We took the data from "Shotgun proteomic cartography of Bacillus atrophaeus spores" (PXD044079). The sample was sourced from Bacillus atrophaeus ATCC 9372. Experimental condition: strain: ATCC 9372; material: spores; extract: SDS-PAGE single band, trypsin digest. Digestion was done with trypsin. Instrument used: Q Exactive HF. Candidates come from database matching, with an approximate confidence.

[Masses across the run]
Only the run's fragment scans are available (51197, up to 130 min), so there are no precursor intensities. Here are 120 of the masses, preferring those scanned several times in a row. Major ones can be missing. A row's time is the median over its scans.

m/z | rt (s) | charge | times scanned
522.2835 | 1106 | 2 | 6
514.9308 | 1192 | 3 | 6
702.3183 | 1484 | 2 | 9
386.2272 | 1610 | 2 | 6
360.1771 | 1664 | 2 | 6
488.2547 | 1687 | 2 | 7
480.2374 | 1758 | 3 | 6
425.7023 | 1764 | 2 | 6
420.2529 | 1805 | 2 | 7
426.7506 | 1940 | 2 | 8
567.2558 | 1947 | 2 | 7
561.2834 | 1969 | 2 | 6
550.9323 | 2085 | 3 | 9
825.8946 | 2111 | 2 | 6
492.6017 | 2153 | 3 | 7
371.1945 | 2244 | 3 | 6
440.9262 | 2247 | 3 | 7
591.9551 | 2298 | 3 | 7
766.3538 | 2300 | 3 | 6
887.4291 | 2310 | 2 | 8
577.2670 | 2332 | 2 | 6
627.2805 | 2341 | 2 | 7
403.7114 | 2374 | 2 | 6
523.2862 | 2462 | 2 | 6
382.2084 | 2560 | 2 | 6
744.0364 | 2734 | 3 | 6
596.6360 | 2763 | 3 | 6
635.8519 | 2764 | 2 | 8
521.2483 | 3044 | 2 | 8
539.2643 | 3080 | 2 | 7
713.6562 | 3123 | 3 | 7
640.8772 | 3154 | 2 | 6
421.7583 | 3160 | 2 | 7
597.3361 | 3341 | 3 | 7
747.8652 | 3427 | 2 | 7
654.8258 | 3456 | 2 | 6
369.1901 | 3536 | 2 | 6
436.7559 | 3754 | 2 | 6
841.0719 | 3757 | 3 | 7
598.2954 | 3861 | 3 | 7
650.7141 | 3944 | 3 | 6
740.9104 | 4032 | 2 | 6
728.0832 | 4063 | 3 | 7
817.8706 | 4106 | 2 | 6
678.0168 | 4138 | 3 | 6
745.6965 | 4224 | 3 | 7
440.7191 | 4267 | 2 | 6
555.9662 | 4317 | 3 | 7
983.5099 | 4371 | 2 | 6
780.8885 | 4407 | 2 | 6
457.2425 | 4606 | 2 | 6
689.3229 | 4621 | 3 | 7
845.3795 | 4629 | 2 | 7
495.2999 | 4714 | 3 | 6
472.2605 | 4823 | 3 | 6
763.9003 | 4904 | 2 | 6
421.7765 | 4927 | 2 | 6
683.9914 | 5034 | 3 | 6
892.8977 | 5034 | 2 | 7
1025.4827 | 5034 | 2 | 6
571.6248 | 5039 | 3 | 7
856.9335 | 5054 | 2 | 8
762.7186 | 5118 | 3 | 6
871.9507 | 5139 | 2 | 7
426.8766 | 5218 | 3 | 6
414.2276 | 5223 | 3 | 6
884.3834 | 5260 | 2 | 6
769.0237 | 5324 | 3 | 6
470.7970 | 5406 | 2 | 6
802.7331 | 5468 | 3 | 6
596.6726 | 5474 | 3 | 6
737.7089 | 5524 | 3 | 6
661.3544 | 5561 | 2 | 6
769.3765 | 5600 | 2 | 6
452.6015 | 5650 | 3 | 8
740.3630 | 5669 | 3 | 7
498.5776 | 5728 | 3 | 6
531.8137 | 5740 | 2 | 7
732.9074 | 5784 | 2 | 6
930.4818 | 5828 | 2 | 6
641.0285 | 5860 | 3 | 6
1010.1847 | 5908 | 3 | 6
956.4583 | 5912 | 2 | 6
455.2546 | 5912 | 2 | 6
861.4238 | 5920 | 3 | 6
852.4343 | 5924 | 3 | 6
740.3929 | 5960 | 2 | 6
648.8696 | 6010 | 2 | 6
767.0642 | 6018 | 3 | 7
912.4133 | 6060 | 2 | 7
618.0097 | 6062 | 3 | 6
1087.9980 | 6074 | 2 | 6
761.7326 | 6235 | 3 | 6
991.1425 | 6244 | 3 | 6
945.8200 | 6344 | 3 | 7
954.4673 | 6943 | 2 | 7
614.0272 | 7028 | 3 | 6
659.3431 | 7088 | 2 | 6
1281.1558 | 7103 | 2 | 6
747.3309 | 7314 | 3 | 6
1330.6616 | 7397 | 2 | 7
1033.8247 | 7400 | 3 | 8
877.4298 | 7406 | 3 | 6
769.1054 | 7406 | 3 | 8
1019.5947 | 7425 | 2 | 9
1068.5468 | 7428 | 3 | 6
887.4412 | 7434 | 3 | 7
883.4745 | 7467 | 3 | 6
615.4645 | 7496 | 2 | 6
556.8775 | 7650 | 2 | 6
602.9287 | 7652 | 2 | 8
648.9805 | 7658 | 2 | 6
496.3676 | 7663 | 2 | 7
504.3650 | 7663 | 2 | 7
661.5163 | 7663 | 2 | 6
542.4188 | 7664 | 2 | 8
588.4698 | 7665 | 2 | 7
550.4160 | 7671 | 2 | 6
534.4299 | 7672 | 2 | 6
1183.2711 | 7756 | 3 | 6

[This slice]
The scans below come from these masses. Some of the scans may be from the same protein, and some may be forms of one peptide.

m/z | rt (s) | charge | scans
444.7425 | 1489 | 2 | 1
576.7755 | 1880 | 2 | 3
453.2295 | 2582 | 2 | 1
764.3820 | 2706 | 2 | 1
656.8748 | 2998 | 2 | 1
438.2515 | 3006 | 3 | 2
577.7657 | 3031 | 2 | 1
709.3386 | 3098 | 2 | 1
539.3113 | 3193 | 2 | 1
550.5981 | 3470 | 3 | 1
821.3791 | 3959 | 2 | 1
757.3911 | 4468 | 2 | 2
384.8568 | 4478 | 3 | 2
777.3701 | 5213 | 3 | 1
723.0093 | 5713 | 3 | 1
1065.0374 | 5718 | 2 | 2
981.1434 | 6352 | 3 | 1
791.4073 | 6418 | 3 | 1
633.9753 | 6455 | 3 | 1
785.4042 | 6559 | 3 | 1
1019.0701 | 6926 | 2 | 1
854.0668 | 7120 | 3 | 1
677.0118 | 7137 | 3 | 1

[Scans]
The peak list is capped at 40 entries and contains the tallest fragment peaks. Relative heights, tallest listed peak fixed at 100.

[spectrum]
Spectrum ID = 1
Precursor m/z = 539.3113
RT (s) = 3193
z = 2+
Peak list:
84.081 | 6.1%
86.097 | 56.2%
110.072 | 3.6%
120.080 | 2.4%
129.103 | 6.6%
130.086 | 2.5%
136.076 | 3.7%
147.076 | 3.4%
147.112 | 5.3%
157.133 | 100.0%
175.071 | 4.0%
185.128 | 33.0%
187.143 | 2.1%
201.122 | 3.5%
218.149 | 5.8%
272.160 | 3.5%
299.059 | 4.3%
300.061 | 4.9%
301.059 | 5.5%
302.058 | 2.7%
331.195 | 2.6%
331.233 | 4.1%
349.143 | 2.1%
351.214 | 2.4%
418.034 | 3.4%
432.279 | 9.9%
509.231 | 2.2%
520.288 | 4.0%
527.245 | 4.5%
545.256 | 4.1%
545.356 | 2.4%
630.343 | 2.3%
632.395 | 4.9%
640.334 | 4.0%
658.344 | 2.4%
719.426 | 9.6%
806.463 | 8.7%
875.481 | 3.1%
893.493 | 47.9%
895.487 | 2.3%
Best candidate: AISSSSITIAK, probability 0.99
What each peak is:
mz,ion
84.081,immonium K-NH3
86.097,immonium L/I
129.103,y1-H2O
130.086,y1-NH3
147.076,int(SS-CO)
147.112,y1
157.133,a2
175.071,int(SS)
185.128,b2
201.122,y2-NH3
218.149,y2
272.160,b3
331.233,y3
351.214,y7-H2O²⁺
432.279,y4
545.356,y5
632.395,y6
719.426,y7
806.463,y8
875.481,y9-H2O
893.493,y9

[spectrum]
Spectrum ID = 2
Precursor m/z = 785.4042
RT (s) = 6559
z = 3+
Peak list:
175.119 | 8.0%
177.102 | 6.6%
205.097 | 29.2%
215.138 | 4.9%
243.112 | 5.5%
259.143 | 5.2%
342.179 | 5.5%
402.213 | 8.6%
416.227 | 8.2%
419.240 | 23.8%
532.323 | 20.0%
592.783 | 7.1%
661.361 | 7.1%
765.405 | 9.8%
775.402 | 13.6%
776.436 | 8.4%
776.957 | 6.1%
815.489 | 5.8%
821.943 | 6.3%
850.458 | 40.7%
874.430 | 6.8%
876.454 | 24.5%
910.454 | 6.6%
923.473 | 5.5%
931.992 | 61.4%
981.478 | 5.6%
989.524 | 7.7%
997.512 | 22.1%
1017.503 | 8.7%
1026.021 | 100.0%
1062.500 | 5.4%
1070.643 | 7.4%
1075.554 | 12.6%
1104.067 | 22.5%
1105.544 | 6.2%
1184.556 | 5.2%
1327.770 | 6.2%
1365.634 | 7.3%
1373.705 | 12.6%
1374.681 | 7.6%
Best candidate: FGVGMYGLRPSAEITNEIPFR, probability 0.99
What each peak is:
mz,ion
175.119,y1
177.102,a2
205.097,b2
215.138,int(IT)
402.213,y3-NH3
419.240,y3
532.323,y4
661.361,y5
765.405,y13²⁺
775.402,y6
821.943,y14²⁺
850.458,y15²⁺
876.454,y7
923.473,y16-NH3²⁺
931.992,y16²⁺
997.512,y17²⁺
1017.503,y18-NH3²⁺
1026.021,y18²⁺
1075.554,y19²⁺
1104.067,y20²⁺
1373.705,y12

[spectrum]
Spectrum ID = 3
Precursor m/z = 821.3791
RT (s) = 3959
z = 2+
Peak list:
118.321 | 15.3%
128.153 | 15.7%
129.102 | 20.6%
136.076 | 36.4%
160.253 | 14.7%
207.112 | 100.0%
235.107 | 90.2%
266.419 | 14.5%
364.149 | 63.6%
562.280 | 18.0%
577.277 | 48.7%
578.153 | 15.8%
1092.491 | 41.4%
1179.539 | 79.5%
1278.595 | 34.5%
Best candidate: AYEVSSDEAISEDVK, probability 0.90
What each peak is:
mz,ion
129.102,y1-H2O
136.076,immonium Y
207.112,a2
235.107,b2
364.149,b3
577.277,y5
1092.491,y10
1179.539,y11
1278.595,y12

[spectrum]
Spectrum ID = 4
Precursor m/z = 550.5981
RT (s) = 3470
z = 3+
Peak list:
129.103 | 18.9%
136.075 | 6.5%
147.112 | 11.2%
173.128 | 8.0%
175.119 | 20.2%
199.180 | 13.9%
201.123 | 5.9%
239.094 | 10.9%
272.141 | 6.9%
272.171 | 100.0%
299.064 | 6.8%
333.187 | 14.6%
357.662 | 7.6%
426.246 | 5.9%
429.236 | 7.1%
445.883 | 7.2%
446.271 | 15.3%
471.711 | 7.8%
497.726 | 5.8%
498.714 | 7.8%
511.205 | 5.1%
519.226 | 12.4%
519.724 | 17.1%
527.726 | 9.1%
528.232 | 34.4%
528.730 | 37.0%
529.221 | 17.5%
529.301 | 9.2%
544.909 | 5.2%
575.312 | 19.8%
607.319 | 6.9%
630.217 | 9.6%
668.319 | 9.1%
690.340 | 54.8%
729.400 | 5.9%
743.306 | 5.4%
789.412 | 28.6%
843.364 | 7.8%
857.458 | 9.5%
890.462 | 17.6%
Best candidate: QKDDC(+57.02)ITVDEIASR, probability 0.99
What each peak is:
mz,ion
175.119,y1
333.187,y3
429.236,int(ITVD)
446.271,y4
575.312,y5
630.217,b5-NH3
690.340,y6
743.306,b6-NH3
789.412,y7
843.364,b7-H2O
890.462,y8

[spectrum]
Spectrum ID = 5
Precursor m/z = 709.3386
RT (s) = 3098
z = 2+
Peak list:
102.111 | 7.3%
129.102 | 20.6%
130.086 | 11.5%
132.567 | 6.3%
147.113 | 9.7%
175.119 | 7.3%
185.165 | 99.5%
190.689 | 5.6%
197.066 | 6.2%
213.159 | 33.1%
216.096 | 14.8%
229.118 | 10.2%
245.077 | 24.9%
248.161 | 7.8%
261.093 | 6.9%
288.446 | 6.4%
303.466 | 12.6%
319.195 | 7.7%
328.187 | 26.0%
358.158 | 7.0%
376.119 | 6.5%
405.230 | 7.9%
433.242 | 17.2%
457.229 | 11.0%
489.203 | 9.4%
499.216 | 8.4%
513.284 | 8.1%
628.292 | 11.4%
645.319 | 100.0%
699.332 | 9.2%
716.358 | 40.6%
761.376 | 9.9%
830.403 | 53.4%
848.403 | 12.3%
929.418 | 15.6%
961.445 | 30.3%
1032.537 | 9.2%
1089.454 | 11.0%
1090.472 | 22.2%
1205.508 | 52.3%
Best candidate: VLDEMNAPDNATK, probability 0.99
What each peak is:
mz,ion
129.102,y1-H2O
130.086,y1-NH3
147.113,y1
185.165,a2
213.159,b2
229.118,int(LD)
245.077,int(DE)
248.161,y2
319.195,y3
328.187,b3
358.158,int(LDE)
376.119,int(DEM)
433.242,y4
457.229,b4
489.203,int(LDEM)
499.216,int(PDNAT)
628.292,y6-NH3
645.319,y6
699.332,y7-NH3
716.358,y7
830.403,y8
961.445,y9
1090.472,y10
1205.508,y11

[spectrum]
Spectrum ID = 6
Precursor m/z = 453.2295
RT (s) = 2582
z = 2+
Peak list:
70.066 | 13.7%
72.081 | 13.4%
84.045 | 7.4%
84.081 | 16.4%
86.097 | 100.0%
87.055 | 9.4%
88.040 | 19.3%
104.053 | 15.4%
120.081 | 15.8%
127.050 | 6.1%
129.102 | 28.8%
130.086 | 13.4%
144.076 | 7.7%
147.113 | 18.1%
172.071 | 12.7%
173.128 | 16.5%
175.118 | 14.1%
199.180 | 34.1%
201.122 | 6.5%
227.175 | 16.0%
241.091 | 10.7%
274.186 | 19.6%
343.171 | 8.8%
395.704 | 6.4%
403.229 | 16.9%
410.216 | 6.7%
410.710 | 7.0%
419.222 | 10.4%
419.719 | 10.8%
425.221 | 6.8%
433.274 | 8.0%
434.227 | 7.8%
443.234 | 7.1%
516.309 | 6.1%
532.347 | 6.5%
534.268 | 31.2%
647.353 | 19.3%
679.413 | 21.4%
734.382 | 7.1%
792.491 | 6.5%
Best candidate: NGSIMEVR, probability 0.99
What each peak is:
mz,ion
72.081,immonium V
84.045,immonium E-H2O
86.097,immonium L/I
87.055,a1
104.053,immonium M
144.076,a2
172.071,b2
173.128,int(SI-CO)
175.118,y1
201.122,int(SI)
241.091,b3-H2O
274.186,y2
403.229,y3
534.268,y4
647.353,y5
734.382,y6
Another precursor seems to contribute: ILFVGTKK (2+, m/z 453.29): y1 147.113, b2 227.175, y4 433.274, y5 532.347, y6 679.413, y7 792.491

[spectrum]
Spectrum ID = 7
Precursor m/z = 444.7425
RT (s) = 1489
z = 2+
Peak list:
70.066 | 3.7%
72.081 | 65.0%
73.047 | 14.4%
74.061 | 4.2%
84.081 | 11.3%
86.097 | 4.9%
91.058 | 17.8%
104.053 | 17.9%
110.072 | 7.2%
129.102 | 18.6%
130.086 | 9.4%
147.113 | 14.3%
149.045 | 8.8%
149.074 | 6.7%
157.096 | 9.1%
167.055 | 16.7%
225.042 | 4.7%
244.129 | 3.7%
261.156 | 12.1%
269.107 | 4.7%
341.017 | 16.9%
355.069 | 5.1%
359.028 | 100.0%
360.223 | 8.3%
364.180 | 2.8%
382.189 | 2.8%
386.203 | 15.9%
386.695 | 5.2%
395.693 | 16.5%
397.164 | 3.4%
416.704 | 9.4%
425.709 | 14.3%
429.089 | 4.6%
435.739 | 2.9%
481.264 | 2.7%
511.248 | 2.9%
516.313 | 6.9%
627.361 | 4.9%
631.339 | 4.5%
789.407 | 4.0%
Best candidate: VGTDGVVNK, probability 0.99
What each peak is:
mz,ion
72.081,immonium V
74.061,immonium T
84.081,immonium K-NH3
129.102,a2
130.086,y1-NH3
147.113,y1
157.096,b2
244.129,y2-NH3
261.156,y2
360.223,y3
386.203,y8-H2O²⁺
386.695,y8-NH3²⁺
435.739,parent-H2O²⁺
511.248,b6-H2O
516.313,y5
631.339,y6
789.407,y8

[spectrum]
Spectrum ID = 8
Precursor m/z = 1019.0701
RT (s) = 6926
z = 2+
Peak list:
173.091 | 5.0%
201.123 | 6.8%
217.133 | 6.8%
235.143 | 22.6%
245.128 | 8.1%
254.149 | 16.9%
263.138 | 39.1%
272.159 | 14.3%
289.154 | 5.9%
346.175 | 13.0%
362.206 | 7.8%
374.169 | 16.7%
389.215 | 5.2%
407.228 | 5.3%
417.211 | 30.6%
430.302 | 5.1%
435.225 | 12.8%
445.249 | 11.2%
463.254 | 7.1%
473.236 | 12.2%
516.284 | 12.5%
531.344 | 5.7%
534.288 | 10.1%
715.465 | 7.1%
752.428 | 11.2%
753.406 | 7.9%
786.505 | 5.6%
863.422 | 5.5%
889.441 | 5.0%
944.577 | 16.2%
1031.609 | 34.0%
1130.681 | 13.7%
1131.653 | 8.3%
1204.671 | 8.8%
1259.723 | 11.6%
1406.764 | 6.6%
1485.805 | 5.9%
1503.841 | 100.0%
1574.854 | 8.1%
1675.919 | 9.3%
Best candidate: VYVTAPFEVSGTAALTGLIK, probability 0.99
What each peak is:
mz,ion
173.091,int(TA)
201.123,int(VT)
235.143,a2
245.128,b2-H2O
254.149,int(VTA-H2O)
263.138,b2
272.159,int(VTA)
362.206,b3
374.169,int(PFE)
417.211,int(TAPF)
430.302,y4
435.225,int(YVTA)
445.249,b4-H2O
463.254,b4
473.236,int(PFEV)
516.284,b5-H2O
531.344,y5
534.288,b5
715.465,y7
752.428,y15²⁺
786.505,y8
889.441,b8-H2O
944.577,y10
1031.609,y11
1130.681,y12
1259.723,y13
1406.764,y14
1485.805,y15-H2O
1503.841,y15
1574.854,y16
1675.919,y17

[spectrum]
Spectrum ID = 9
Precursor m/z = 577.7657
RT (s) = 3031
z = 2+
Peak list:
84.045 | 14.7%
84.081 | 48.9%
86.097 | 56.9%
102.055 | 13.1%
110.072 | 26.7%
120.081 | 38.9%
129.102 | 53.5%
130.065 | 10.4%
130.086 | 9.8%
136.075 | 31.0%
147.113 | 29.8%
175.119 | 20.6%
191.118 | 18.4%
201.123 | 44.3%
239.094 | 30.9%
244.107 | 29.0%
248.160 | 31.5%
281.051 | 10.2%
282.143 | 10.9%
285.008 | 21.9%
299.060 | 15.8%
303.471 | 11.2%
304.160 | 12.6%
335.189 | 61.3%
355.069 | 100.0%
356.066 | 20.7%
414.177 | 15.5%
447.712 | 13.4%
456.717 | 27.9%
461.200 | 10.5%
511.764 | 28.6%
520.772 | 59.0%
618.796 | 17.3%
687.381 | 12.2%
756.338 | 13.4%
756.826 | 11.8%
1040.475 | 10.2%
Best candidate: unassigned

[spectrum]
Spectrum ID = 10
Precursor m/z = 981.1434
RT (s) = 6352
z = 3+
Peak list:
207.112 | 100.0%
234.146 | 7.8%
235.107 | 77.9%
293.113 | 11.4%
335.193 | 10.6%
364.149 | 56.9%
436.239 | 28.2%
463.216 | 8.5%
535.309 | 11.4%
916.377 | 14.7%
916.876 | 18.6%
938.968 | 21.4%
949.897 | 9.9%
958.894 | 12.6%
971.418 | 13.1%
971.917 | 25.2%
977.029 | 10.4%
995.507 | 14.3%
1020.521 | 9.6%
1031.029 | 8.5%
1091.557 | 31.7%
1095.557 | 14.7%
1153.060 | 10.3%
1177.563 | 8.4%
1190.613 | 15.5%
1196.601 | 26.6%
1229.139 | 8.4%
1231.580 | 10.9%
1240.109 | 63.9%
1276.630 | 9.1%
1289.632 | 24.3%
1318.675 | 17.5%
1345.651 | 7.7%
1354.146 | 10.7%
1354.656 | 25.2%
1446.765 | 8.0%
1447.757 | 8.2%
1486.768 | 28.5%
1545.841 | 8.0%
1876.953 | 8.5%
Relative to scan 3, this peptide measures about 1299.66 Da heavier. The peaks in common include scan 3's b2 and b3. Moved by the same mass: that scan's y5 to 1876.953 (y17 here).
Best candidate: AYEVSSDEAISEDVKQVANEELVTTSK, probability 0.99
What each peak is:
mz,ion
207.112,a2
234.146,y2
235.107,b2
293.113,int(YE)
335.193,y3
364.149,b3
436.239,y4
463.216,b4
535.309,y5
938.968,y17²⁺
995.507,y18²⁺
1020.521,y9
1031.029,y19²⁺
1091.557,y10
1095.557,y20²⁺
1153.060,y21²⁺
1190.613,y11
1196.601,y22²⁺
1231.580,y23-NH3²⁺
1240.109,y23²⁺
1289.632,y24²⁺
1318.675,y12
1345.651,b25-H2O²⁺
1354.146,y25²⁺
1354.656,b25²⁺
1446.765,y13
1447.757,y13 13C
1545.841,y14
1876.953,y17

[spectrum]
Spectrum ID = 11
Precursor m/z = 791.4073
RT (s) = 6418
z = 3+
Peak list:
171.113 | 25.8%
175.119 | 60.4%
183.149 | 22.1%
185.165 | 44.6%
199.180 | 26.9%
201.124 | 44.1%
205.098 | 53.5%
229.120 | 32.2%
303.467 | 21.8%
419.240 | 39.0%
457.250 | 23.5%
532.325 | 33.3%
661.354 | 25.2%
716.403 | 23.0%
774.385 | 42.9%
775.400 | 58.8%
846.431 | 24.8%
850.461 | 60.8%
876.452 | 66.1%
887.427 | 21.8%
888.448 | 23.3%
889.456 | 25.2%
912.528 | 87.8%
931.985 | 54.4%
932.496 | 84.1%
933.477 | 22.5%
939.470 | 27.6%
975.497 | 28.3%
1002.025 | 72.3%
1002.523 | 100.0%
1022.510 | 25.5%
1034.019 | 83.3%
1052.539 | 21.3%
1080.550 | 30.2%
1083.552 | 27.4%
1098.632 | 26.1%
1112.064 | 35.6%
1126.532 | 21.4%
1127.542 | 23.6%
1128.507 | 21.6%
Best candidate: FGVGM(+15.99)YGLRPSAEITNEIPFR picked at isotope +2, probability 0.99
What each peak is:
mz,ion
175.119,y1
205.098,b2
419.240,y3
532.325,y4
661.354,y5
775.400,y6
850.461,y15²⁺
876.452,y7
931.985,y16²⁺
1002.025,y18-CH4SO²⁺
1002.523,y18-CH4SO²⁺ 13C
1034.019,y18²⁺
1083.552,y19²⁺
1112.064,y20²⁺

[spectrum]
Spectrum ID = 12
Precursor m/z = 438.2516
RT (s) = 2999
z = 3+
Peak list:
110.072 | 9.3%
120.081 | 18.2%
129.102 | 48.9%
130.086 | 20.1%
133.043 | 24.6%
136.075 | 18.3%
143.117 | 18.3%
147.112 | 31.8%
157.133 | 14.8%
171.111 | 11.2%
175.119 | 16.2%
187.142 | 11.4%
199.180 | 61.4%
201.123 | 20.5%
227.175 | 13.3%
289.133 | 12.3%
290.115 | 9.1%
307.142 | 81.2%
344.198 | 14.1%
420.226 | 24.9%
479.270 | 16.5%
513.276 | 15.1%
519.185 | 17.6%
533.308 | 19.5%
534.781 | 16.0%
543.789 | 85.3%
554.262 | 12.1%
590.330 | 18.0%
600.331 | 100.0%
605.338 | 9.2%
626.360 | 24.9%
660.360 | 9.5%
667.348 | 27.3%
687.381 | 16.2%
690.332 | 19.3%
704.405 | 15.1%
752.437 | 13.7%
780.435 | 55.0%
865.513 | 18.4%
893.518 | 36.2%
Best candidate: ILERNPGLLC(+57.02)K, probability 0.99
What each peak is:
mz,ion
129.102,y1-H2O
130.086,y1-NH3
133.043,immonium C(cam)
143.117,int(GL-CO)
147.112,y1
171.111,int(GL)
199.180,a2
227.175,b2
289.133,y2-H2O
290.115,y2-NH3
307.142,y2
344.198,y6²⁺
420.226,y3
479.270,y8²⁺
513.276,int(LERN)
533.308,y4
534.781,y9-H2O²⁺
543.789,y9²⁺
590.330,y5
600.331,y10²⁺
626.360,b5
687.381,y6
752.437,a7
780.435,b7
893.518,b8

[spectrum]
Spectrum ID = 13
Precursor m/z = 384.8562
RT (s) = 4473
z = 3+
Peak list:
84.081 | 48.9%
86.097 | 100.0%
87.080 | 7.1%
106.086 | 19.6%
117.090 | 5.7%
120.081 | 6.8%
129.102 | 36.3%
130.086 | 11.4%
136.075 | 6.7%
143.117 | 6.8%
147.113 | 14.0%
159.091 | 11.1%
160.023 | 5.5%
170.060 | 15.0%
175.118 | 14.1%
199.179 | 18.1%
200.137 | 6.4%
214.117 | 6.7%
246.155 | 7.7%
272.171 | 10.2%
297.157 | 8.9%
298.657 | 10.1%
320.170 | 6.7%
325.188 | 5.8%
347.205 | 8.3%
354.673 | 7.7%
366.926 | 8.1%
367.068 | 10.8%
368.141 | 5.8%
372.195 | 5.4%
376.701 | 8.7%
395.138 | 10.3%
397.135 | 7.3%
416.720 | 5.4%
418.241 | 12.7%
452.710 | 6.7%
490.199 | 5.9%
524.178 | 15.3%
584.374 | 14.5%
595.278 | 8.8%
Best candidate: KAAC(+57.02)EAEFAR, probability 0.90
What each peak is:
mz,ion
84.081,immonium K-NH3
120.081,immonium F
175.118,y1
200.137,b2
246.155,y2
297.157,y5²⁺

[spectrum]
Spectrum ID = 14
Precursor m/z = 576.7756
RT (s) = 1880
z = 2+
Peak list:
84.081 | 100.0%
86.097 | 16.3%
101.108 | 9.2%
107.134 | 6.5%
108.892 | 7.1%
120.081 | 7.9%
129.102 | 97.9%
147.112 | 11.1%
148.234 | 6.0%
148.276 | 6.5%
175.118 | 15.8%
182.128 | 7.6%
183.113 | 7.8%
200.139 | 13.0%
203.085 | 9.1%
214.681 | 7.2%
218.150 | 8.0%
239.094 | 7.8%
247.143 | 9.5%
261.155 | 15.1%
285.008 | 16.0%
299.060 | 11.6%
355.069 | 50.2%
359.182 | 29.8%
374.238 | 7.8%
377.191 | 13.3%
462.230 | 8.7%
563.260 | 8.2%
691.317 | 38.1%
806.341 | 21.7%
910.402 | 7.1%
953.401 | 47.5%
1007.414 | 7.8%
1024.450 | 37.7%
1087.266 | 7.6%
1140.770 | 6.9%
Best candidate: KAAC(+57.02)EAEFAR, probability 0.90
What each peak is:
mz,ion
84.081,immonium K-NH3
101.108,a1
120.081,immonium F
175.118,y1
182.128,b2-H2O
183.113,b2-NH3
200.139,b2
953.401,y8
1007.414,y9-NH3
1024.450,y9

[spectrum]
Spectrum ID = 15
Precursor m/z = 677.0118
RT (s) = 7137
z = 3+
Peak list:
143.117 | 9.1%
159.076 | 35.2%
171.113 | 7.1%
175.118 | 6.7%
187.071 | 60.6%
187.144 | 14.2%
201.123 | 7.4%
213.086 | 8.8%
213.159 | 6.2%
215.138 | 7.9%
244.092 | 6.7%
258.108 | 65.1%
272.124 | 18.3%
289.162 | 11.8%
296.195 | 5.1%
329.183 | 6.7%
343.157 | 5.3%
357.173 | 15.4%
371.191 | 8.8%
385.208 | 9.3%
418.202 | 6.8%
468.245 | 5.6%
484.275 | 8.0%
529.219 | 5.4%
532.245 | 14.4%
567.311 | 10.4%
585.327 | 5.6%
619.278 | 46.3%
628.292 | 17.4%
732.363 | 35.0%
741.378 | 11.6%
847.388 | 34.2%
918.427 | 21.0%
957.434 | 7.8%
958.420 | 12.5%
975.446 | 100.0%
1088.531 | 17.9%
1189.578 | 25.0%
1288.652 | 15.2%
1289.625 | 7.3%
Best candidate: DAAVGDVIVTLGADLSNENR, probability 0.99
What each peak is:
mz,ion
143.117,int(AV-CO)
159.076,a2
171.113,int(AV)
175.118,y1
187.071,b2
187.144,int(TL-CO)
201.123,int(VT)
213.159,int(VI)
215.138,int(TL)
244.092,int(NE)
258.108,b3
272.124,int(VGD)
289.162,y2
329.183,a4
343.157,int(AVGD)
357.173,b4
371.191,int(VGDV)
385.208,int(GDVI)
418.202,y3
529.219,b6
532.245,y4
619.278,y5
628.292,b7
732.363,y6
741.378,b8
847.388,y7
918.427,y8
957.434,y9-H2O
958.420,y9-NH3
975.446,y9
1088.531,y10
1189.578,y11
1288.652,y12

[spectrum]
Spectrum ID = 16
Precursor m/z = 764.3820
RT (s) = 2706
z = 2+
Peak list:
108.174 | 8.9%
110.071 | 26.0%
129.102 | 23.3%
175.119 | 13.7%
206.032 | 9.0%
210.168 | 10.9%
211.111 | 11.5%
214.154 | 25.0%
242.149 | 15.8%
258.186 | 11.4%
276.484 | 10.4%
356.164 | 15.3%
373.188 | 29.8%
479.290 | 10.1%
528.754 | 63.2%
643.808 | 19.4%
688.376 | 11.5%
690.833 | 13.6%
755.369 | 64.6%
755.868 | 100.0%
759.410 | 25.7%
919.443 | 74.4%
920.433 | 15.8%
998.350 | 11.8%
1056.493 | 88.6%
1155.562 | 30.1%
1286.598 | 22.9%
Best candidate: QLMVHC(+57.02)ANSAAGLR, probability 0.99
What each peak is:
mz,ion
110.071,immonium H
175.119,y1
214.154,a2
242.149,b2
356.164,b3-NH3
373.188,b3
528.754,y10²⁺
643.808,y12²⁺
688.376,y7
755.369,parent-H2O²⁺
755.868,parent-NH3²⁺
759.410,y8
919.443,y9
1056.493,y10
1155.562,y11
1286.598,y12

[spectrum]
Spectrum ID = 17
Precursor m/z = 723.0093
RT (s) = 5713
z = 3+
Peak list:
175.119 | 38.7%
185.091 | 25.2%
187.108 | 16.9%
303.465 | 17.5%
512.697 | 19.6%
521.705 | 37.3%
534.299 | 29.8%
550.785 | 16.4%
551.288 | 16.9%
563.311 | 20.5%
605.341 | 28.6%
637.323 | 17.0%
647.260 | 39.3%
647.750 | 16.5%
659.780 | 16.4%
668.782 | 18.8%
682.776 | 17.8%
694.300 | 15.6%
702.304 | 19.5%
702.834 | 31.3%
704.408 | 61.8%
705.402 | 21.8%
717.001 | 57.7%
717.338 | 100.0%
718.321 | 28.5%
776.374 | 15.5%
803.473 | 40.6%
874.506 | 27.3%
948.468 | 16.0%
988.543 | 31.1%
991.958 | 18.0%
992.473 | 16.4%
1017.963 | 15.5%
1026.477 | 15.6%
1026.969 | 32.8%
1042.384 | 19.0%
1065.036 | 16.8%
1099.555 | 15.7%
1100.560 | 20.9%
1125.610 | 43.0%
Best candidate: PSVESFELDHNAVVAPYVR with a calcium ion in place of two protons (+37.947 Da); the site is not settled, probability 0.90
What each peak is:
mz,ion
175.119,y1
185.091,b2
187.108,int(SV)
534.299,y4
563.311,y10²⁺
605.341,y5
647.260,b11²⁺
682.776,b12²⁺
704.408,y6
717.001,parent-H2O³⁺
717.338,parent-NH3³⁺
803.473,y7
874.506,y8
988.543,y9
991.958,y17²⁺
1026.477,y18-H2O²⁺
1026.969,y18-NH3²⁺
1042.384,b9
1125.610,y10

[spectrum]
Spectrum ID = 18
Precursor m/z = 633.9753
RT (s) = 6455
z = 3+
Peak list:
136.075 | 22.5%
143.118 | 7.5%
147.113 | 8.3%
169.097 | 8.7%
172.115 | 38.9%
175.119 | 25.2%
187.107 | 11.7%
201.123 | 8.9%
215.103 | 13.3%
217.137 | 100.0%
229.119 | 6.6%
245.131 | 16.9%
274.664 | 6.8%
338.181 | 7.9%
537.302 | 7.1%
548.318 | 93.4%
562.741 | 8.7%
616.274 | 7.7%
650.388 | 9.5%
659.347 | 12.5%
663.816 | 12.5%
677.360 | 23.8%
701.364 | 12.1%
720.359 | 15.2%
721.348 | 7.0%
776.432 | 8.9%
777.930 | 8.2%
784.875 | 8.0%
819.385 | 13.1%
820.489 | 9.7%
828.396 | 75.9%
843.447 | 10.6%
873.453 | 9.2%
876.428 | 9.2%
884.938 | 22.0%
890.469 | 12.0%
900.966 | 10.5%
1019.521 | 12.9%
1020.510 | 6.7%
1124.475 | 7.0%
Best candidate: none found

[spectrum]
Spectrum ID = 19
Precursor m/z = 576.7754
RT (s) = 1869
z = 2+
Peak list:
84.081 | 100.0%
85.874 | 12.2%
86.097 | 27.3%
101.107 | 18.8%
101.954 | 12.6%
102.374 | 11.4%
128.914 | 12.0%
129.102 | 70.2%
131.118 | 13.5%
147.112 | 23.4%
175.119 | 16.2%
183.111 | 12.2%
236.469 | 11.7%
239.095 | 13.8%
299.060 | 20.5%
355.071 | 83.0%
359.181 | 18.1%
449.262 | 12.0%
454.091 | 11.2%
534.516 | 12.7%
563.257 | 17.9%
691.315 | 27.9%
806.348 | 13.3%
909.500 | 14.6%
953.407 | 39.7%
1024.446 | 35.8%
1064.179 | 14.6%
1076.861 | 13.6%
Same precursor as scan 14 and at about the same time. Shared peaks include scan 14's y1, y8 and y9.
Best candidate: KAAC(+57.02)EAEFAR, probability 0.90
What each peak is:
mz,ion
84.081,immonium K-NH3
101.107,a1
175.119,y1
183.111,b2-NH3
953.407,y8
1024.446,y9

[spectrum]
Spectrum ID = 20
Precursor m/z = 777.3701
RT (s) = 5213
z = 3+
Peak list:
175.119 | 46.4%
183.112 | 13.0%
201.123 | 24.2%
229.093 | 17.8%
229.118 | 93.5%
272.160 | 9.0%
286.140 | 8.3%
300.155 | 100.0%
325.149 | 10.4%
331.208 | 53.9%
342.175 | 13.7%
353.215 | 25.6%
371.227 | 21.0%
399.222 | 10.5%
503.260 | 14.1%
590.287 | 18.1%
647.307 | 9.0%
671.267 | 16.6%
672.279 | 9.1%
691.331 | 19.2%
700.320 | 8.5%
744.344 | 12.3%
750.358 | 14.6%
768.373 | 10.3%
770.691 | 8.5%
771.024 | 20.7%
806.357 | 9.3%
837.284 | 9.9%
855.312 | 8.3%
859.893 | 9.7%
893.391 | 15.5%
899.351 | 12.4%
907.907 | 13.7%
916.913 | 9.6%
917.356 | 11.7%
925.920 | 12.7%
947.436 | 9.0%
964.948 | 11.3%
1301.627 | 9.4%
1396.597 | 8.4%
Best candidate: unknown

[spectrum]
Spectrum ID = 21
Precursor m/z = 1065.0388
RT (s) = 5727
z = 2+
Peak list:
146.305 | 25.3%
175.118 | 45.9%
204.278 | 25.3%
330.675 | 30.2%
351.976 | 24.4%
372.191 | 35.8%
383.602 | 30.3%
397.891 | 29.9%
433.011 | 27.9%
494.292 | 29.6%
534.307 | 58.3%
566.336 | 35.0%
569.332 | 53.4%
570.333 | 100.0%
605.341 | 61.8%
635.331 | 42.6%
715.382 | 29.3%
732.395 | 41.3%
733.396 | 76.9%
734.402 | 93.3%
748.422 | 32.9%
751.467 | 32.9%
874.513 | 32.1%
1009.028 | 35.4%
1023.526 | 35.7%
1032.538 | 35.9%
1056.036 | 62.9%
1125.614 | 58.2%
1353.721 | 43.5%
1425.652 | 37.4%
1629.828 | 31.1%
Relative to scan 17, this peptide measures about 37.94 Da lighter. Recurring here: scan 17's y1, y4, y5, y8 and y10.
Best candidate: PSVESFELDHNAVVAPYVR, probability 0.90
What each peak is:
mz,ion
175.118,y1
534.307,y4
605.341,y5
874.513,y8
1056.036,parent-H2O²⁺
1125.614,y10
1353.721,y12
1425.652,b13
1629.828,y14

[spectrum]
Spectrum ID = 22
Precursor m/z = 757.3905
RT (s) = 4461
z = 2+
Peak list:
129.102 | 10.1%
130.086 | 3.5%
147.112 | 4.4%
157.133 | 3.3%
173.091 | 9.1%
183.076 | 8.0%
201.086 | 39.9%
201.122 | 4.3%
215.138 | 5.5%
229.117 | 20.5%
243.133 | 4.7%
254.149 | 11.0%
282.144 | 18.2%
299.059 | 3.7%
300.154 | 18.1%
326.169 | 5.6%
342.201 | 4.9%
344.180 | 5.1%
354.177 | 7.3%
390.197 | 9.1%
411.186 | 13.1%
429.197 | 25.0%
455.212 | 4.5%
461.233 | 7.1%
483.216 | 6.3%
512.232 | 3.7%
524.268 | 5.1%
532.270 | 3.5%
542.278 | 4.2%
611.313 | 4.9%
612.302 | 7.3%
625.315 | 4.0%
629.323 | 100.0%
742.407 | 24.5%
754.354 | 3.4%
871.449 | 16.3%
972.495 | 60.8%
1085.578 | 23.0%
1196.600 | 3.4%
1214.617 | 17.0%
Best candidate: EAVEITEIPAANEK, probability 0.99
What each peak is:
mz,ion
129.102,y1-H2O
130.086,y1-NH3
147.112,y1
173.091,a2
183.076,b2-H2O
201.086,b2
201.122,int(VE-CO)
215.138,int(IT)
229.117,int(VE)
243.133,int(EI)
282.144,b3-H2O
300.154,b3
326.169,int(EIT-H2O)
342.201,int(VEI)
344.180,int(EIT)
354.177,int(PAAN)
390.197,y3
411.186,b4-H2O
429.197,b4
461.233,y4
483.216,int(PAANE)
524.268,b5-H2O
532.270,y5
542.278,b5
611.313,y6-H2O
612.302,y6-NH3
625.315,b6-H2O
629.323,y6
742.407,y7
754.354,b7-H2O
871.449,y8
972.495,y9
1085.578,y10
1196.600,y11-H2O
1214.617,y11

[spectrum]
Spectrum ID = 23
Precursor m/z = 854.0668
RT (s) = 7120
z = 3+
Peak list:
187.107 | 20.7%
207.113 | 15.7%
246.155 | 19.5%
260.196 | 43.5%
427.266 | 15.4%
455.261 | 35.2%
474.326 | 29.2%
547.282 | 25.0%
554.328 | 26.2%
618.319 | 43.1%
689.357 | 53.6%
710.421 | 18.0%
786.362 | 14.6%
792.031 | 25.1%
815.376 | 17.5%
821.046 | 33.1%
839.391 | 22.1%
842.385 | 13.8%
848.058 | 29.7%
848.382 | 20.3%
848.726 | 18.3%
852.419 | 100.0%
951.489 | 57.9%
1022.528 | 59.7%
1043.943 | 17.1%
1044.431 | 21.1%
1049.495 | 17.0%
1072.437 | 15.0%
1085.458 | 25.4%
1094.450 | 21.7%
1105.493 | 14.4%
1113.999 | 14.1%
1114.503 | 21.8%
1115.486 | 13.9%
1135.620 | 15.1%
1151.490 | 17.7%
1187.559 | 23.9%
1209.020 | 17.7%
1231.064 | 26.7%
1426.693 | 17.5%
Best candidate: none found
Some peaks fit a peptide that may have been co-isolated: AAAAGIVGVQVDGMDALAVYAATAEAR (3+, m/z 854.44): y2 246.155, b6 455.261, y5 547.282, b7 554.328, y6 618.319, y7 689.357, b9 710.421, y8 852.419, y9 951.489, y10 1022.528, b16 1426.693

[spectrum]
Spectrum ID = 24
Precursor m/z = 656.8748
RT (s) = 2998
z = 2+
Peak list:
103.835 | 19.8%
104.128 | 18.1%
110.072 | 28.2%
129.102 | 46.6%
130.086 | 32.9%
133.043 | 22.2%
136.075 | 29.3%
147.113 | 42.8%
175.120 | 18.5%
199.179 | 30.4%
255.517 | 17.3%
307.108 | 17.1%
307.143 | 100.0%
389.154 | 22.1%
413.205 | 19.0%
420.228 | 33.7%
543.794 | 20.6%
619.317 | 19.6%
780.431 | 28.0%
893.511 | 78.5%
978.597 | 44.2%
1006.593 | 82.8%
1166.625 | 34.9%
Same neutral mass as scan 12, in a different charge state and at about the same time. Recurring here: scan 12's b7, b8, y1, y2, y3 and y9²⁺.
Best candidate: ILERNPGLLC(+57.02)K, probability 0.99
What each peak is:
mz,ion
129.102,y1-H2O
130.086,y1-NH3
133.043,immonium C(cam)
147.113,y1
199.179,a2
307.143,y2
420.228,y3
543.794,y9²⁺
780.431,b7
893.511,b8
1006.593,b9
1166.625,b10

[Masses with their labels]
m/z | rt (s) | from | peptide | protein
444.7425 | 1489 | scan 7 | VGTDGVVNK | luxS
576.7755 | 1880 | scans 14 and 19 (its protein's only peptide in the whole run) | KAAC(+57.02)EAEFAR | smc (rests on one peptide)
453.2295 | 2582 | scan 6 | NGSIMEVR | Alanine racemase (A0ABN3ZN09)
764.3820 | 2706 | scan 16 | QLMVHC(+57.02)ANSAAGLR | Alanine racemase (A0ABN3ZN09)
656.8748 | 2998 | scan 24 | ILERNPGLLC(+57.02)K | Alanine racemase (A0ABN3ZN09)
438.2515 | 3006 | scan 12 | ILERNPGLLC(+57.02)K | Alanine racemase (A0ABN3ZN09)
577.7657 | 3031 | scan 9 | unlabelled | -
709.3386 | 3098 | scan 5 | VLDEMNAPDNATK | DUF1002 domain-containing protein (A0ABN3ZA12)
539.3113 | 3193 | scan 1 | AISSSSITIAK | DUF1002 domain-containing protein (A0ABN3ZA12)
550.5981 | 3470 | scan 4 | QKDDC(+57.02)ITVDEIASR | Alanine racemase (A0ABN3ZN09)
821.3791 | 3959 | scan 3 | AYEVSSDEAISEDVK | DUF1002 domain-containing protein (A0ABN3ZA12)
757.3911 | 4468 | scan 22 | EAVEITEIPAANEK | luxS
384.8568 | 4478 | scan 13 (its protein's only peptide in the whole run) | KAAC(+57.02)EAEFAR | smc (rests on one peptide)
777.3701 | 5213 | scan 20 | unlabelled | -
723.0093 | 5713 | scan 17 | PSVESFELDHNAVVAPYVR with a calcium ion in place of two protons (+37.947 Da) (unlocalised) | luxS
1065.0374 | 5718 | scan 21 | PSVESFELDHNAVVAPYVR | luxS
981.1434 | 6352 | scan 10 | AYEVSSDEAISEDVKQVANEELVTTSK | DUF1002 domain-containing protein (A0ABN3ZA12)
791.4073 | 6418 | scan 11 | FGVGM(+15.99)YGLRPSAEITNEIPFR picked at isotope +2 | Alanine racemase (A0ABN3ZN09)
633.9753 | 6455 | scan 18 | unlabelled | -
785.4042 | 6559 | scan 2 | FGVGMYGLRPSAEITNEIPFR | Alanine racemase (A0ABN3ZN09)
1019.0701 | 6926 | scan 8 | VYVTAPFEVSGTAALTGLIK | DUF1002 domain-containing protein (A0ABN3ZA12)
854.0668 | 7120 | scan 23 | unlabelled | -
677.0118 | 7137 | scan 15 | DAAVGDVIVTLGADLSNENR | DUF1002 domain-containing protein (A0ABN3ZA12)

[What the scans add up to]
- Scans 1, 3, 5, 8, 10 and 15: 6 peptides of DUF1002 domain-containing protein (BATR1942_09960, A0ABN3ZA12). These scans cover residues 25-44, 47-59, 84-94 and 128-174 of its 299 residues.
- Scans 2, 4, 6, 11, 12, 16 and 24: 5 peptides of Alanine racemase (BATR1942_21060, A0ABN3ZN09). These scans cover residues 152-162, 197-210, 221-241, 336-349 and 372-379 of its 389 residues.
- Scans 7, 17, 21 and 22: 3 peptides of S-ribosylhomocysteine lyase (luxS, A0ABM5M0I2). These scans cover residues 2-20, 27-35 and 111-124 of its 157 residues.